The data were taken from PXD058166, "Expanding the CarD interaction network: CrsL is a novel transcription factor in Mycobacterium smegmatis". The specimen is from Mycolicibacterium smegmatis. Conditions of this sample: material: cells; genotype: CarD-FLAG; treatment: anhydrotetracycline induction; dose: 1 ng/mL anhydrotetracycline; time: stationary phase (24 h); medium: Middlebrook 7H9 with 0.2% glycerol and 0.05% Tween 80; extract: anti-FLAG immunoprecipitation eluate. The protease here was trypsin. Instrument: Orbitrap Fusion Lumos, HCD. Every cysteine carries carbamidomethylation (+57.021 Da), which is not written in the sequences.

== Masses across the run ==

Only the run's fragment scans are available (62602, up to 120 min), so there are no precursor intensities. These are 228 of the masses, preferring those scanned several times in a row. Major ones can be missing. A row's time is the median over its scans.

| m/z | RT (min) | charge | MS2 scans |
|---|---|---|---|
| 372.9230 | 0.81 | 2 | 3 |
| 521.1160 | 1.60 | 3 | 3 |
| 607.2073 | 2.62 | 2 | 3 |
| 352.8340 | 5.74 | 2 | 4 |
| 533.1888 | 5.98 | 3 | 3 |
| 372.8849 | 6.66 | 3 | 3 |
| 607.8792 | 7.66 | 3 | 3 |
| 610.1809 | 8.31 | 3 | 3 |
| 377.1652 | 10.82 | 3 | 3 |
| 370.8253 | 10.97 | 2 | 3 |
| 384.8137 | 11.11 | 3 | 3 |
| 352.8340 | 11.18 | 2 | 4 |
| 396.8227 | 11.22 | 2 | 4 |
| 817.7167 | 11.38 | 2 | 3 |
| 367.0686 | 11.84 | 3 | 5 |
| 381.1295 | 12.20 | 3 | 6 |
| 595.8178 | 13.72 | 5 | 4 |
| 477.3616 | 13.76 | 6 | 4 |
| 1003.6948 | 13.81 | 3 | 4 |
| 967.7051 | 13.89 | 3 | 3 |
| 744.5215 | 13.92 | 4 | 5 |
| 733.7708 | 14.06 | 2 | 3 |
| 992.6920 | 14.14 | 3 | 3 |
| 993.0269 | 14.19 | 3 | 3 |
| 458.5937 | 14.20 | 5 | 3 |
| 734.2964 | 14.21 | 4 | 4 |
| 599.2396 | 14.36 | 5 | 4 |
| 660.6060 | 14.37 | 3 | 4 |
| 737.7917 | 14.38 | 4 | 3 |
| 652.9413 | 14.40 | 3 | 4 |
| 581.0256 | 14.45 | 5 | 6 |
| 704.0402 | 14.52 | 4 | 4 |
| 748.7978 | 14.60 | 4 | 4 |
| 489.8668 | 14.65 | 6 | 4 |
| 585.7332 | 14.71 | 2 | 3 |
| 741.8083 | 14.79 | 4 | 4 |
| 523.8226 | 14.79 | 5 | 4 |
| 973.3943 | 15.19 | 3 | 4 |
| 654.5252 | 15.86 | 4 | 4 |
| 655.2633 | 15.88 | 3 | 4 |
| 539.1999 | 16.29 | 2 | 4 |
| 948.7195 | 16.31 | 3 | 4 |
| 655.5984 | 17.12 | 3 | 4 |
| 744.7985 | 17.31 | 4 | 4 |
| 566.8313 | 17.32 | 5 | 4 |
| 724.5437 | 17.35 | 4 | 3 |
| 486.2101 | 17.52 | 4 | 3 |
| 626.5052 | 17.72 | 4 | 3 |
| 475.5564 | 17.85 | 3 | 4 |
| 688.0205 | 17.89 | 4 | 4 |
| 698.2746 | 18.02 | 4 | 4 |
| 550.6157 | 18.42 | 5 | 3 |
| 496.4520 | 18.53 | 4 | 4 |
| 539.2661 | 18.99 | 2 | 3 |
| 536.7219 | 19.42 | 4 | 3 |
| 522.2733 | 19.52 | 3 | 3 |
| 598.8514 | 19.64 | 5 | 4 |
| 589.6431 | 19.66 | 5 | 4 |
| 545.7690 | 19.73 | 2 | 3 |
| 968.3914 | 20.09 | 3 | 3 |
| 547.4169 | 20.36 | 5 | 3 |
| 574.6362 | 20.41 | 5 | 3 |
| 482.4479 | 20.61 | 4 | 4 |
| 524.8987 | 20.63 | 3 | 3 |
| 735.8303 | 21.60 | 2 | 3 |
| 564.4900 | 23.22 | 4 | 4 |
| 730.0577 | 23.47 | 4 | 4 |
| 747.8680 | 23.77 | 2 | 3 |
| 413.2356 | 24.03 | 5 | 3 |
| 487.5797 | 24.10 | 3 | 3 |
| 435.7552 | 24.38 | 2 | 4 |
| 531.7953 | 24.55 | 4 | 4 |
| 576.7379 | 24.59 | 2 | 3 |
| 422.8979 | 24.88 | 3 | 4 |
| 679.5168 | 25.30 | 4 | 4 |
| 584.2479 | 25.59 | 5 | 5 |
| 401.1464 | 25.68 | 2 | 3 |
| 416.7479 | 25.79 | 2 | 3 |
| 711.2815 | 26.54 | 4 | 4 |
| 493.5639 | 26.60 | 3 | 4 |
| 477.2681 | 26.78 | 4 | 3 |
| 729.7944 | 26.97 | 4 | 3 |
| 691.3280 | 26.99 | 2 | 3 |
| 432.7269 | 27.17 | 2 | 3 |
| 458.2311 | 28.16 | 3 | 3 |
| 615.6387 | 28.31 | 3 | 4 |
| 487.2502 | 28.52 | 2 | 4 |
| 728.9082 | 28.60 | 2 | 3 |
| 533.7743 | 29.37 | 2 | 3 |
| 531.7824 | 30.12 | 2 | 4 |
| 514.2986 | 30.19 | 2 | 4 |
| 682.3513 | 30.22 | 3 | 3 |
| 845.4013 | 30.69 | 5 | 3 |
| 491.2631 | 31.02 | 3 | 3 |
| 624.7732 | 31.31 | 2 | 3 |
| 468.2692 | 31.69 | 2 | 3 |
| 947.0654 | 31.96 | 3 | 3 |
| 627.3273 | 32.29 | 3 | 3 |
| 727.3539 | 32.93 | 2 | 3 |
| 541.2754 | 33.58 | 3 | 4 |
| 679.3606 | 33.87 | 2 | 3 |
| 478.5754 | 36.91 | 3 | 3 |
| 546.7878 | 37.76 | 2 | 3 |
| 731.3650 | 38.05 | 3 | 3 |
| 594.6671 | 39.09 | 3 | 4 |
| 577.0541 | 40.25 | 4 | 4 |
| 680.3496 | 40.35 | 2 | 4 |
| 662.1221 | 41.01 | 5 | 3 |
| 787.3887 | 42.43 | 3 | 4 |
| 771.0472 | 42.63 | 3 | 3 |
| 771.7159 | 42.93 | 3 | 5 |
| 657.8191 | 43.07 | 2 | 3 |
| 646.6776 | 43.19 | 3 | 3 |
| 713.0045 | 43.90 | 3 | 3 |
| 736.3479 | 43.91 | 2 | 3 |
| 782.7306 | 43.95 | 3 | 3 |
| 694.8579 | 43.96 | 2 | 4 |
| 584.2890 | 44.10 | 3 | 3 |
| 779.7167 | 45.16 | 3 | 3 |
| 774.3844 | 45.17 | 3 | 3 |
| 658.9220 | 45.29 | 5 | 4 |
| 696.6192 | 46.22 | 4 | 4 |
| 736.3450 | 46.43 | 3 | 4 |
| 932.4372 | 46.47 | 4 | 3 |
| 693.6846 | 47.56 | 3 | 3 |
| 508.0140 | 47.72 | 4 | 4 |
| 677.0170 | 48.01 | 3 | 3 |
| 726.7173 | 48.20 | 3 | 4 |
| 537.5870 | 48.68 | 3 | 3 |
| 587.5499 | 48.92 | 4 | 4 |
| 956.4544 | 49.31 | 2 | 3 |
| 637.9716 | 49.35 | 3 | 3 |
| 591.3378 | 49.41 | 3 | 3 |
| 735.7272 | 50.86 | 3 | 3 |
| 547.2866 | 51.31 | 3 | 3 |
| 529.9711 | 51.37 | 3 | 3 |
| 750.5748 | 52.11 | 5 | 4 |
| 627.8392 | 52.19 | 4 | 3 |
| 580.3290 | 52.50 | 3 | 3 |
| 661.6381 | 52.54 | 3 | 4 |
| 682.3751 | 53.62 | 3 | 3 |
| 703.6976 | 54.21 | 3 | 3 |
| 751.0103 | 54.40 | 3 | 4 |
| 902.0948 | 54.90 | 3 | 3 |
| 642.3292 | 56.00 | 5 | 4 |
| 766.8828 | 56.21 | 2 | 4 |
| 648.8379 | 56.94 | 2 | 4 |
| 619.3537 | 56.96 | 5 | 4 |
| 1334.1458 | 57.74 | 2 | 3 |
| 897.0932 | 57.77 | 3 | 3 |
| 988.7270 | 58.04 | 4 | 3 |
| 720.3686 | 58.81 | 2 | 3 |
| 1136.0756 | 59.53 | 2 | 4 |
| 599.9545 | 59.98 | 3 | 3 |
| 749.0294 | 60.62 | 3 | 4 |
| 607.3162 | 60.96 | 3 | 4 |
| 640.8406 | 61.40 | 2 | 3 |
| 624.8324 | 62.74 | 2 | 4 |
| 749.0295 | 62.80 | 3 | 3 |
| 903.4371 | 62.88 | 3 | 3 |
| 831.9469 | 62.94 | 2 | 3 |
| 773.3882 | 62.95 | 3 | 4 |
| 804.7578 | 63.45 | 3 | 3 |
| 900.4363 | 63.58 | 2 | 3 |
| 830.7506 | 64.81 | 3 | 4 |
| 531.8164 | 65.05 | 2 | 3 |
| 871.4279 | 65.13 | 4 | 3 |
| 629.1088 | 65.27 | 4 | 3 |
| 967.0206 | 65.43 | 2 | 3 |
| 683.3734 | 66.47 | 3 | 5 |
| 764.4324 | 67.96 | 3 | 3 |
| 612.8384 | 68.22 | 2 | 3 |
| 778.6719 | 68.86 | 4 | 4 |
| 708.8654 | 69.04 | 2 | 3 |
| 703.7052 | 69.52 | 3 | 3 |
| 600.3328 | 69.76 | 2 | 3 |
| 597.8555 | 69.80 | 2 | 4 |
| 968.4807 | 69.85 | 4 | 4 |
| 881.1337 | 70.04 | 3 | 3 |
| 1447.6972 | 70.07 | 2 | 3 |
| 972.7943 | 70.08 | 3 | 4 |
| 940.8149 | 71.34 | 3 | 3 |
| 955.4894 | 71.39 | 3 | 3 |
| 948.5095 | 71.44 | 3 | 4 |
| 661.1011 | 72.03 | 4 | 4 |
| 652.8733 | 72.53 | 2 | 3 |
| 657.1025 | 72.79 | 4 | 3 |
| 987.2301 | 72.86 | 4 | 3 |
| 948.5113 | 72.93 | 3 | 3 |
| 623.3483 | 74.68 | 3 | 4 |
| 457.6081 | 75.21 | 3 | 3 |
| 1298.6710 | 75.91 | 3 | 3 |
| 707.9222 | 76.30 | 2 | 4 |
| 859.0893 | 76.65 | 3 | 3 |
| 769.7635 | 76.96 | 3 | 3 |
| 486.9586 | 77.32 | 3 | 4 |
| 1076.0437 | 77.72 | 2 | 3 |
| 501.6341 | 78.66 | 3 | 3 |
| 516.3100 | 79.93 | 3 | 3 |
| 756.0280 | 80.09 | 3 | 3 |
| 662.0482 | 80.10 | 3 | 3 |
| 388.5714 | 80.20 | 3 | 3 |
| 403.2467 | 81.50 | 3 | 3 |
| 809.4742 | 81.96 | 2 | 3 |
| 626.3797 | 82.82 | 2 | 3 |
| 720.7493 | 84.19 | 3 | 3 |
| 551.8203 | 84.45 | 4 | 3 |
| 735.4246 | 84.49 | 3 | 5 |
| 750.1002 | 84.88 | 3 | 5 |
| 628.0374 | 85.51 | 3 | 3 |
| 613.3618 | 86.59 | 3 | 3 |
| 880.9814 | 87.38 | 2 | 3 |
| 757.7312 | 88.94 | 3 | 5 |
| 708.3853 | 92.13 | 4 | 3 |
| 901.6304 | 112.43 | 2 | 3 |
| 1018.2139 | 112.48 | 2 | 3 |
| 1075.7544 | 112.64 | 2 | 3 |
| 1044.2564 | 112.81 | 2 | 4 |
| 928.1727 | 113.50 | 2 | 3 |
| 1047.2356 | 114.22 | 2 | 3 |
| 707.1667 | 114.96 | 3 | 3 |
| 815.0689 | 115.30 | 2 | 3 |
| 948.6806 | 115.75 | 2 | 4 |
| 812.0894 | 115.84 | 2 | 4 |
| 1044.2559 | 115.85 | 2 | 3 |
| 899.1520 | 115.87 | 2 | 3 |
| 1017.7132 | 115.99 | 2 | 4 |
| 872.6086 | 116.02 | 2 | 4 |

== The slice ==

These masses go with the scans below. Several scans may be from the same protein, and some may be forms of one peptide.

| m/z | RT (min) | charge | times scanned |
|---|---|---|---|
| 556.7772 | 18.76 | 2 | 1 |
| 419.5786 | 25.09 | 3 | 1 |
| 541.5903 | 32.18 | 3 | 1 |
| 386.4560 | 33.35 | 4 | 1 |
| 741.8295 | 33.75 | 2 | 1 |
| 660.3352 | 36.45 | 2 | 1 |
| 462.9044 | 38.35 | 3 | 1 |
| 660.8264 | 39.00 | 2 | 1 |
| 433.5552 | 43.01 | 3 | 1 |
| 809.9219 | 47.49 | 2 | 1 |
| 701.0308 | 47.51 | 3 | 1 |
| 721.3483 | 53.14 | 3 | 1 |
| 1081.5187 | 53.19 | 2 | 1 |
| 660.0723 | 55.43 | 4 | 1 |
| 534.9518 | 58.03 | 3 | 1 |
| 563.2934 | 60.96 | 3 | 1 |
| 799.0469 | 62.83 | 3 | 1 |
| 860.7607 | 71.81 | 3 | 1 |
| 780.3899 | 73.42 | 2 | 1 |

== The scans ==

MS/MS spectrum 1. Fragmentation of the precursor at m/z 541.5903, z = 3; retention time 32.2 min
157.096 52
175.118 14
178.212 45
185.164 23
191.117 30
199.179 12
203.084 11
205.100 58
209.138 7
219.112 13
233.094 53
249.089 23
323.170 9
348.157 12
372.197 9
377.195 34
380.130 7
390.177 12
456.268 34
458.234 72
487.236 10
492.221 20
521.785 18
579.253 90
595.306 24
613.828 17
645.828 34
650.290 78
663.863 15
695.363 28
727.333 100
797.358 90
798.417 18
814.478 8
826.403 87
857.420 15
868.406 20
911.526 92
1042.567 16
Peak identities:
175.118	y1
377.195	y3
492.221	y4
579.253	y5
650.290	y6
797.358	y7
458.234	b4
727.333	b7
826.403	b8
487.236	b9 2+
390.177	y7-H2O 2+
157.096	int(GV)
191.117	int(FA-CO)
203.084	int(MA)
219.112	int(FA)
Proposed sequence: RSVDPDGVFASDMAR
Chance of being right: 0.99

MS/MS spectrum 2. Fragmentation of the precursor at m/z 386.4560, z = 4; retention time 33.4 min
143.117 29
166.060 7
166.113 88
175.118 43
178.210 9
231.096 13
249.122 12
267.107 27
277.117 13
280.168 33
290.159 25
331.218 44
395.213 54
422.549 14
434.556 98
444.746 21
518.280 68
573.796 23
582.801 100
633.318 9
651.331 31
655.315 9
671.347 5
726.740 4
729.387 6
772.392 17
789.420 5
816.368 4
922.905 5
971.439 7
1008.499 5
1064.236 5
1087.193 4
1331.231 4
Peak identities:
175.118	y1
331.218	y2
166.113	y2 2+
280.168	y4 2+
789.420	y6
395.213	y6 2+
444.746	y7 2+
518.280	y8 2+
582.801	y9 2+
651.331	y10 2+
434.556	y10 3+
655.315	b6
671.347	y5-NH3
772.392	y6-NH3
573.796	y9-H2O 2+
231.096	int(TE)
249.122	int(EF-CO)
267.107	int(HE)
277.117	int(EF)
Proposed sequence: AGLHEFVTELDRR
Chance of being right: 0.99

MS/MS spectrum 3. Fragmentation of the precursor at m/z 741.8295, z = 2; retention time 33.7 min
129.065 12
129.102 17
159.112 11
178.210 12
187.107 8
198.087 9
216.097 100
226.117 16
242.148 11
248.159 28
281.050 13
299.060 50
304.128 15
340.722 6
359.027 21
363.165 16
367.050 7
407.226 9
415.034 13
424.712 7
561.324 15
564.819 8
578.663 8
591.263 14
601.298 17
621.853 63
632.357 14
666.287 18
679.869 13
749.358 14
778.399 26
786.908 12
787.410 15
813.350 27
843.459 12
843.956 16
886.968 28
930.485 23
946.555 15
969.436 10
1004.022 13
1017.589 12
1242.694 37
Peak identities:
666.287	y6
813.350	y7
969.436	y9
591.263	y11 2+
187.107	b2
749.358	y7-CH4SO
159.112	a2
Proposed sequence: SVDPDGVFASDM(ox)AR
Chance of being right: 0.90
Further peaks fit a co-eluting peptide: TNFSSLQSDPQASKVAALETK (3+, m/z 741.38): b2 216.097, y2 248.159, b3 363.165, y5 561.324, y6 632.357, y9 946.555, y10 1017.589, y12 1242.694

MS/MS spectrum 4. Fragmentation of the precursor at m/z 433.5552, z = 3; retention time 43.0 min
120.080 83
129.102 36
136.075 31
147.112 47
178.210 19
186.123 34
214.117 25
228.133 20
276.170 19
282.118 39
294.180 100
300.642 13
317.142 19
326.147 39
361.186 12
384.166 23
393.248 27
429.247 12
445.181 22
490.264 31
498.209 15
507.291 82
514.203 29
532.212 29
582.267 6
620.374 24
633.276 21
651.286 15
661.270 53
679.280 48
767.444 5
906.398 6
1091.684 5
Peak identities:
147.112	y1
294.180	y2
393.248	y3
507.291	y4
620.374	y5
767.444	y6
282.118	b3
445.181	b4
532.212	b5
679.280	b6
906.398	b8
129.102	y1-H2O
276.170	y2-H2O
490.264	y4-NH3
514.203	b5-H2O
661.270	b6-H2O
651.286	a6
186.123	int(NV-CO)
214.117	int(NV)
228.133	int(LN)
361.186	int(NVF)
120.080	imm. F
136.075	imm. Y
Proposed sequence: SGHYSFLNVFK
Chance of being right: 0.99

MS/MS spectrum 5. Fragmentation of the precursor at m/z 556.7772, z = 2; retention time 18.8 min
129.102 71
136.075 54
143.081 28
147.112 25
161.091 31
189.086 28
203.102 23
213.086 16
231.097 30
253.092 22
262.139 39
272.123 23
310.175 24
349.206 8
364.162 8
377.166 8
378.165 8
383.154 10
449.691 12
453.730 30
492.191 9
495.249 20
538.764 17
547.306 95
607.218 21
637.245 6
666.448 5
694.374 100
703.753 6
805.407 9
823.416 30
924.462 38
Peak identities:
147.112	y1
349.206	y3
547.306	y5
694.374	y6
823.416	y7
924.462	y8
189.086	b2
129.102	y1-H2O
805.407	y7-H2O
453.730	y8-H2O 2+
272.123	b3-H2O
161.091	a2
262.139	a3
203.102	int(TT)
213.086	int(TE-H2O)
231.097	int(TE)
378.165	int(TEF)
Proposed sequence: STTEFPTTTK
Chance of being right: 0.99

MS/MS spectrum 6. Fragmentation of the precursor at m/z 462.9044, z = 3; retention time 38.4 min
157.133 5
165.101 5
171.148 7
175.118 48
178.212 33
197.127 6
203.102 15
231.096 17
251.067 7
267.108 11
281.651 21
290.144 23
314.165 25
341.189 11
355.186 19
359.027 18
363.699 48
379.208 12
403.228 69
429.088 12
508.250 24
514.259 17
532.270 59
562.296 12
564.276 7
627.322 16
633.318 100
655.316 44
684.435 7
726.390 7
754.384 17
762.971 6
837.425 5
Against scan 2, this peptide measures about 156.10 Da lighter. Shared peaks include that scan's b6 and y1. Moved by the same mass: that scan's y6 to 633.318 (y5 here).
Peak identities:
175.118	y1
290.144	y2
403.228	y3
532.270	y4
633.318	y5
379.208	b4
508.250	b5
655.316	b6
754.384	b7
514.259	y4-H2O
564.276	y9-H2O 2+
837.425	b8-H2O
627.322	a6
726.390	a7
203.102	int(TE-CO)
231.096	int(TE)
267.108	int(HE)
Proposed sequence: AGLHEFVTELDR
Chance of being right: 0.99

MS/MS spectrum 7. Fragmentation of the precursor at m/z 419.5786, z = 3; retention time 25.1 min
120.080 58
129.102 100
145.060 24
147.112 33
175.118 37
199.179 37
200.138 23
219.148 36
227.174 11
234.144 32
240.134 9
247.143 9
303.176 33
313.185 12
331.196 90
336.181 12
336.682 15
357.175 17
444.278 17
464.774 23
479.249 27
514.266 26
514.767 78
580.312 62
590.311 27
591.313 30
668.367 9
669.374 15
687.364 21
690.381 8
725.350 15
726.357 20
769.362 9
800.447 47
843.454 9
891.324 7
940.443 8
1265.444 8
Peak identities:
147.112	y1
234.144	y2
331.196	y3
444.278	y4
687.364	y6
800.447	y7
464.774	y8 2+
145.060	b2
129.102	y1-H2O
313.185	y3-H2O
240.134	b3-H2O
357.175	int(LDQ)
Proposed sequence: GSLAKLDQLPSK
Chance of being right: 0.99

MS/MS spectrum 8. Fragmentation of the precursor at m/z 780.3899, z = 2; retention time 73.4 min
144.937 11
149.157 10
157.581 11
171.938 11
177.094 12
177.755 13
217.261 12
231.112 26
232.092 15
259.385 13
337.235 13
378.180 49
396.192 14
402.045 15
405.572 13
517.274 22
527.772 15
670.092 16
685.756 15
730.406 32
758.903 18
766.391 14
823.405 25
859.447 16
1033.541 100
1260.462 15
Peak identities:
766.391	y5
823.405	y6
1033.541	y8
517.274	y8 2+
396.192	b3
231.112	b2-H2O
378.180	b3-H2O
Proposed sequence: FTFMPIGELWYR
Chance of being right: 0.90

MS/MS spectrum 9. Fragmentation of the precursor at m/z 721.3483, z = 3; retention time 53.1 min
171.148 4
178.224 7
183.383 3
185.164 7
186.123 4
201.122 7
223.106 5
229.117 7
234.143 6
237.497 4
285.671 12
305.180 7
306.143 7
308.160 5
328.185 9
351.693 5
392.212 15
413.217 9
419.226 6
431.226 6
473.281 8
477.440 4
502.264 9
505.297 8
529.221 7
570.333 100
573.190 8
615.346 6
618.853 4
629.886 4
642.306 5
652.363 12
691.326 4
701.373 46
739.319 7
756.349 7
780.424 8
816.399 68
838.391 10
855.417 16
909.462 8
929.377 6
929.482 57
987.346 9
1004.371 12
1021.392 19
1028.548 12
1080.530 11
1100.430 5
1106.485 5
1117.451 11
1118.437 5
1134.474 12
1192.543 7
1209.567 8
Peak identities:
473.281	y4
570.333	y5
285.671	y5 2+
701.373	y6
816.399	y7
929.482	y8
1028.548	y9
1021.392	b11
1134.474	b12
1004.371	b11-NH3
1117.451	b12-NH3
223.106	a2
1106.485	a12
201.122	int(ID-CO)
229.117	int(ID)
328.185	int(VID)
413.217	int(MPAL)
Proposed sequence: SYGDNAQNGGGLVIDMPALNR
Chance of being right: 0.90
Further peaks fit a co-eluting peptide: LGEDNINVVEGNEQFISASK (3+, m/z 721.69): y2 234.143, y3 305.180, y4 392.212, y5 505.297, b5 529.221, b6 642.306, y6 652.363, b7 756.349, y7 780.424, b8 855.417, y8 909.462, y10 1080.530, y11 1209.567

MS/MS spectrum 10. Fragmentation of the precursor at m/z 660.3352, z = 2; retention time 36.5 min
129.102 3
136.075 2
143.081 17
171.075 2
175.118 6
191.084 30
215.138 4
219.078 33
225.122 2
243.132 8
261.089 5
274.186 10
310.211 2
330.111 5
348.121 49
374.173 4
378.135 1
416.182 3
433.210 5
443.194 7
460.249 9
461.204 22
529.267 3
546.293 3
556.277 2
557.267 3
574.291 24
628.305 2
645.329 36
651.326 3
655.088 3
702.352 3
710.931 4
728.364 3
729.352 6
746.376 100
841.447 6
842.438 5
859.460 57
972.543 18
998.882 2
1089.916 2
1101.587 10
Peak identities:
175.118	y1
274.186	y2
460.249	y4
645.329	y6
859.460	y8
972.543	y9
1101.587	y10
219.078	b2
348.121	b3
461.204	b4
574.291	b5
746.376	b7
557.267	y5-NH3
628.305	y6-NH3
729.352	y7-NH3
841.447	y8-H2O
842.438	y8-NH3
330.111	b3-H2O
443.194	b4-H2O
556.277	b5-H2O
728.364	b7-H2O
191.084	a2
433.210	a4
546.293	a5
651.326	parent-H2O 2+
215.138	int(LT)
225.122	int(EL-H2O)
243.132	int(EL)
261.089	int(ME)
374.173	int(MEL)
Proposed sequence: SMELLTANGEVR
Chance of being right: 0.99

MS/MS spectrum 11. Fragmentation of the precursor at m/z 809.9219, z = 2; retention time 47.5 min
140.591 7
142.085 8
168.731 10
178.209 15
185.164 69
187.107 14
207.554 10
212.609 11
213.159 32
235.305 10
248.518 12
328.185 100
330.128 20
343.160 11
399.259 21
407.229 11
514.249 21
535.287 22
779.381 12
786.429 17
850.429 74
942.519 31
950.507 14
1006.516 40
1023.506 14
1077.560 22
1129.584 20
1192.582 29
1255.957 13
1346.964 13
Peak identities:
407.229	y3
535.287	y4
850.429	y7
1006.516	y9
1077.560	y10
1192.582	y11
213.159	b2
328.185	b3
786.429	y7-CH4SO
942.519	y9-CH4SO
185.164	a2
187.107	int(VS)
330.128	int(DVD)
343.160	int(VDAG)
Proposed sequence: LVDVDAGVSLDQLM(ox)K
Chance of being right: 0.99

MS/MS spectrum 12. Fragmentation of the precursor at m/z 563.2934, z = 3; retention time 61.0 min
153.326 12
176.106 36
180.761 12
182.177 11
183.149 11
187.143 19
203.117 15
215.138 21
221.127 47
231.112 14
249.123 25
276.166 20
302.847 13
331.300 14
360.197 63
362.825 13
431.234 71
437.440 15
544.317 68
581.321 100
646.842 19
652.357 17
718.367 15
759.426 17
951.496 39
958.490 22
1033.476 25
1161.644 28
Compared with scan 8, this peptide measures about 128.09 Da heavier. Shifted by that mass, divided by the ion's charge: that scan's y6 to 951.496 (y7 here), y8 to 1161.644 (y9 here), y8 2+ to 581.321 (y9 2+ here).
Peak identities:
652.357	y4
951.496	y7
1161.644	y9
581.321	y9 2+
646.842	y10 2+
249.123	b2
231.112	b2-H2O
221.127	a2
Proposed sequence: FTFMPIGELWYRK
Chance of being right: 0.90
Further peaks fit a co-eluting peptide: TLLGEFADEGLLAGQR (3+, m/z 563.96): b2 215.138, y3 360.197, y4 431.234, y5 544.317, y9 958.490, b10 1033.476

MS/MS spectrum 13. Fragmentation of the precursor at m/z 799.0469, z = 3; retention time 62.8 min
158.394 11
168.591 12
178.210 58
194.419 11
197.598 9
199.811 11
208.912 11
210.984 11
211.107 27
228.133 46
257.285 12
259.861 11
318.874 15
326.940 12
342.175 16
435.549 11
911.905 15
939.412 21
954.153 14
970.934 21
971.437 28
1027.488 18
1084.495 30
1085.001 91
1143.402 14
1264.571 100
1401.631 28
Peak identities:
939.412	y7
1264.571	y10
1401.631	y11
970.934	y15 2+
1027.488	y16 2+
1084.495	y17 2+
228.133	b2
342.175	b3
911.905	y14-NH3 2+
211.107	b2-NH3
971.437	y15 2+ isotope
Proposed sequence: VQNLTQFYHPLDMFGEWNR
Chance of being right: 0.90

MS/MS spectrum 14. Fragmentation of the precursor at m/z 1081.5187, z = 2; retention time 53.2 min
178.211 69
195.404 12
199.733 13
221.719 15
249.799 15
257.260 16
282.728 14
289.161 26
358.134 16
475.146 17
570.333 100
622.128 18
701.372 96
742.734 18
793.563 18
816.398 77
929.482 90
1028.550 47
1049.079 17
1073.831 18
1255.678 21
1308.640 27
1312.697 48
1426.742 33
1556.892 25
The same neutral mass as scan 9, at another charge and at about the same time. The peaks in common include scan 9's y5, y6, y7, y8 and y9.
Peak identities:
289.161	y2
570.333	y5
701.372	y6
816.398	y7
929.482	y8
1028.550	y9
1255.678	y12
1312.697	y13
1426.742	y14
358.134	int(GDNA)
Proposed sequence: SYGDNAQNGGGLVIDMPALNR
Chance of being right: 0.90

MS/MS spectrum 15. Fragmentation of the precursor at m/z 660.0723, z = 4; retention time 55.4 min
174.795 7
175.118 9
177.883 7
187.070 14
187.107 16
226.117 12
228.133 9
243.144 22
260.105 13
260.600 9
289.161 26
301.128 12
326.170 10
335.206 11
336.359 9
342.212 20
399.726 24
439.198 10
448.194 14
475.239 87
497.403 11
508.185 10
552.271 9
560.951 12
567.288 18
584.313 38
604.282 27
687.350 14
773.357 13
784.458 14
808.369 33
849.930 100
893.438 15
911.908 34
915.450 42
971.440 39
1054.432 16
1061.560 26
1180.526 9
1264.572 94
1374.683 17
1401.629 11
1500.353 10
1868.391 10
Against scan 13, the neutral mass is about 242.14 Da heavier. Shared peaks include scan 13's y10 and y11. Moved by the same mass: that scan's b3 to 584.313 (b5 here).
Peak identities:
175.118	y1
289.161	y2
475.239	y3
604.282	y4
808.369	y6
1054.432	y8
1264.572	y10
1401.629	y11
243.144	b2
342.212	b3
584.313	b5
399.726	b7 2+
687.350	b11 2+
849.930	b14 2+
915.450	b15 2+
911.908	y14-NH3 2+
226.117	b2-NH3
567.288	b5-NH3
187.070	int(GE)
228.133	int(VQ)
301.128	int(YH)
326.170	int(PLD)
439.198	int(QFY)
448.194	int(FYH)
Proposed sequence: NKVQNLTQFYHPLDMFGEWNR
Chance of being right: 0.99

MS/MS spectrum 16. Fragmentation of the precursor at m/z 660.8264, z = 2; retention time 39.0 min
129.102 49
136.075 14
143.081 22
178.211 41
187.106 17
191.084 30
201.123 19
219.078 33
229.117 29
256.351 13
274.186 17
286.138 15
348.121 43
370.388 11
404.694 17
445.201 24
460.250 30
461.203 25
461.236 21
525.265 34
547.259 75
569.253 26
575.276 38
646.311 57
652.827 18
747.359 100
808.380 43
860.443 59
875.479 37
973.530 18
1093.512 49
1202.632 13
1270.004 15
Compared with scan 10, this peptide measures about 0.98 Da heavier. The peaks in common include that scan's b2, b3, b4, y2 and y4. Moved by the same mass: that scan's y6 to 646.311, y8 to 860.443, y9 to 973.530.
Peak identities:
274.186	y2
460.250	y4
575.276	y5
646.311	y6
747.359	y7
860.443	y8
973.530	y9
219.078	b2
348.121	b3
461.203	b4
191.084	a2
201.123	int(EV-CO)
229.117	int(EV)
286.138	int(GEV)
Proposed sequence: SMELLTAN(deam)GEVR
Chance of being right: 0.95

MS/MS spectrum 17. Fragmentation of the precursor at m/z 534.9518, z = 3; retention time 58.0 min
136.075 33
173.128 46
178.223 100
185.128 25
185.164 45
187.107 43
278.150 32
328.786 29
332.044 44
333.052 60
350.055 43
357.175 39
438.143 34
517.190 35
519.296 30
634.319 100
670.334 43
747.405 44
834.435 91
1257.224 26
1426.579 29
Peak identities:
278.150	y2
519.296	y4
634.319	y5
747.405	y6
834.435	y7
670.334	b7
185.164	a2
357.175	int(LDQ)
Proposed sequence: LVDVDAGVSLDQLMK
Chance of being right: 0.90

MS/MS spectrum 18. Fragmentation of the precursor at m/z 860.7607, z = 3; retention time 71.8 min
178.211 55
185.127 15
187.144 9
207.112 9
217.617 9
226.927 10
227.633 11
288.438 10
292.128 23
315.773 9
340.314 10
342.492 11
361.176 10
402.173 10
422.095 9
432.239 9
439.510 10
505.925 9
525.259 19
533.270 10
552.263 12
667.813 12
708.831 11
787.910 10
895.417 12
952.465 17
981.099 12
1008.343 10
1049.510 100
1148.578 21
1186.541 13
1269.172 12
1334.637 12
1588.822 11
Peak identities:
552.263	y4
952.465	y8
1049.510	y9
525.259	y9 2+
1148.578	y10
292.128	b3
1186.541	b11
207.112	a2
533.270	int(LQYQ)
Proposed sequence: AYGSAGFLQYQFVVPTEAVEEFK
Chance of being right: 0.90

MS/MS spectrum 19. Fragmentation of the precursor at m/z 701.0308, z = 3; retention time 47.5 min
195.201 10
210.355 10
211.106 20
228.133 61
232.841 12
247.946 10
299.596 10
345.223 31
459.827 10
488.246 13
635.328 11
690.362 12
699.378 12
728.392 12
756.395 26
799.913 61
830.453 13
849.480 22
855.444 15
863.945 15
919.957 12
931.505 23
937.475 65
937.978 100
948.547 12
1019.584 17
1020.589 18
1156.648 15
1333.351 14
Peak identities:
345.223	y3
849.480	y7
948.547	y8
1019.584	y9
1156.648	y10
699.378	y13 2+
756.395	y15 2+
799.913	y16 2+
863.945	y17 2+
937.475	y18 2+
228.133	b2
211.106	b2-NH3
937.978	y18 2+ isotope
1020.589	y9 isotope
Proposed sequence: VQFQSGGPGSHAVYLLDGLR
Chance of being right: 0.99

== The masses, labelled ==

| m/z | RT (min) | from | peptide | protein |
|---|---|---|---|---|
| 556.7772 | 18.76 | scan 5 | STTEFPTTTK | dprE1 |
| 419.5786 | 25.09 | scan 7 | GSLAKLDQLPSK | dprE1 |
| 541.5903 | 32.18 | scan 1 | RSVDPDGVFASDMAR | dprE1 |
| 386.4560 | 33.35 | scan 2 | AGLHEFVTELDRR | dprE1 |
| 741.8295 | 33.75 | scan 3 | SVDPDGVFASDM(ox)AR | dprE1 |
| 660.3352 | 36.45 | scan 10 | SMELLTANGEVR | dprE1 |
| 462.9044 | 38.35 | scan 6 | AGLHEFVTELDR | dprE1 |
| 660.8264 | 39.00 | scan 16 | SMELLTAN(deam)GEVR | dprE1 |
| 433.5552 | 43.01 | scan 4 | SGHYSFLNVFK | dprE1 |
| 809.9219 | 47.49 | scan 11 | LVDVDAGVSLDQLM(ox)K | dprE1 |
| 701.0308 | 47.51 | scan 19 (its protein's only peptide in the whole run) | VQFQSGGPGSHAVYLLDGLR | fbpB (rests on one peptide) |
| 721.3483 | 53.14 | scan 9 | SYGDNAQNGGGLVIDMPALNR | dprE1 |
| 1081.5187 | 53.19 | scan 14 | SYGDNAQNGGGLVIDMPALNR | dprE1 |
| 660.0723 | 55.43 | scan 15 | NKVQNLTQFYHPLDMFGEWNR | dprE1 |
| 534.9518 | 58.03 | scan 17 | LVDVDAGVSLDQLMK | dprE1 |
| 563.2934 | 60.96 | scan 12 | FTFMPIGELWYRK | dprE1 |
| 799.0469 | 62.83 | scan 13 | VQNLTQFYHPLDMFGEWNR | dprE1 |
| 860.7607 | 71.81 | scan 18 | AYGSAGFLQYQFVVPTEAVEEFK | dprE1 |
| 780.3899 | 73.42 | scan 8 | FTFMPIGELWYR | dprE1 |

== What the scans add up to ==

- Scans 1, 2, 3, 4, 5, 6, 7, 8, 9, 10, 11, 12, 13, 14, 15, 16, 17 and 18: 15 peptides of Decaprenylphosphoryl-beta-D-ribose oxidase (dprE1, A0R607). These scans cover residues 2-11, 58-78, 88-102, 147-158, 247-258, 286-298, 304-347, 356-366, 393-405 and 441-455 of its 460 residues.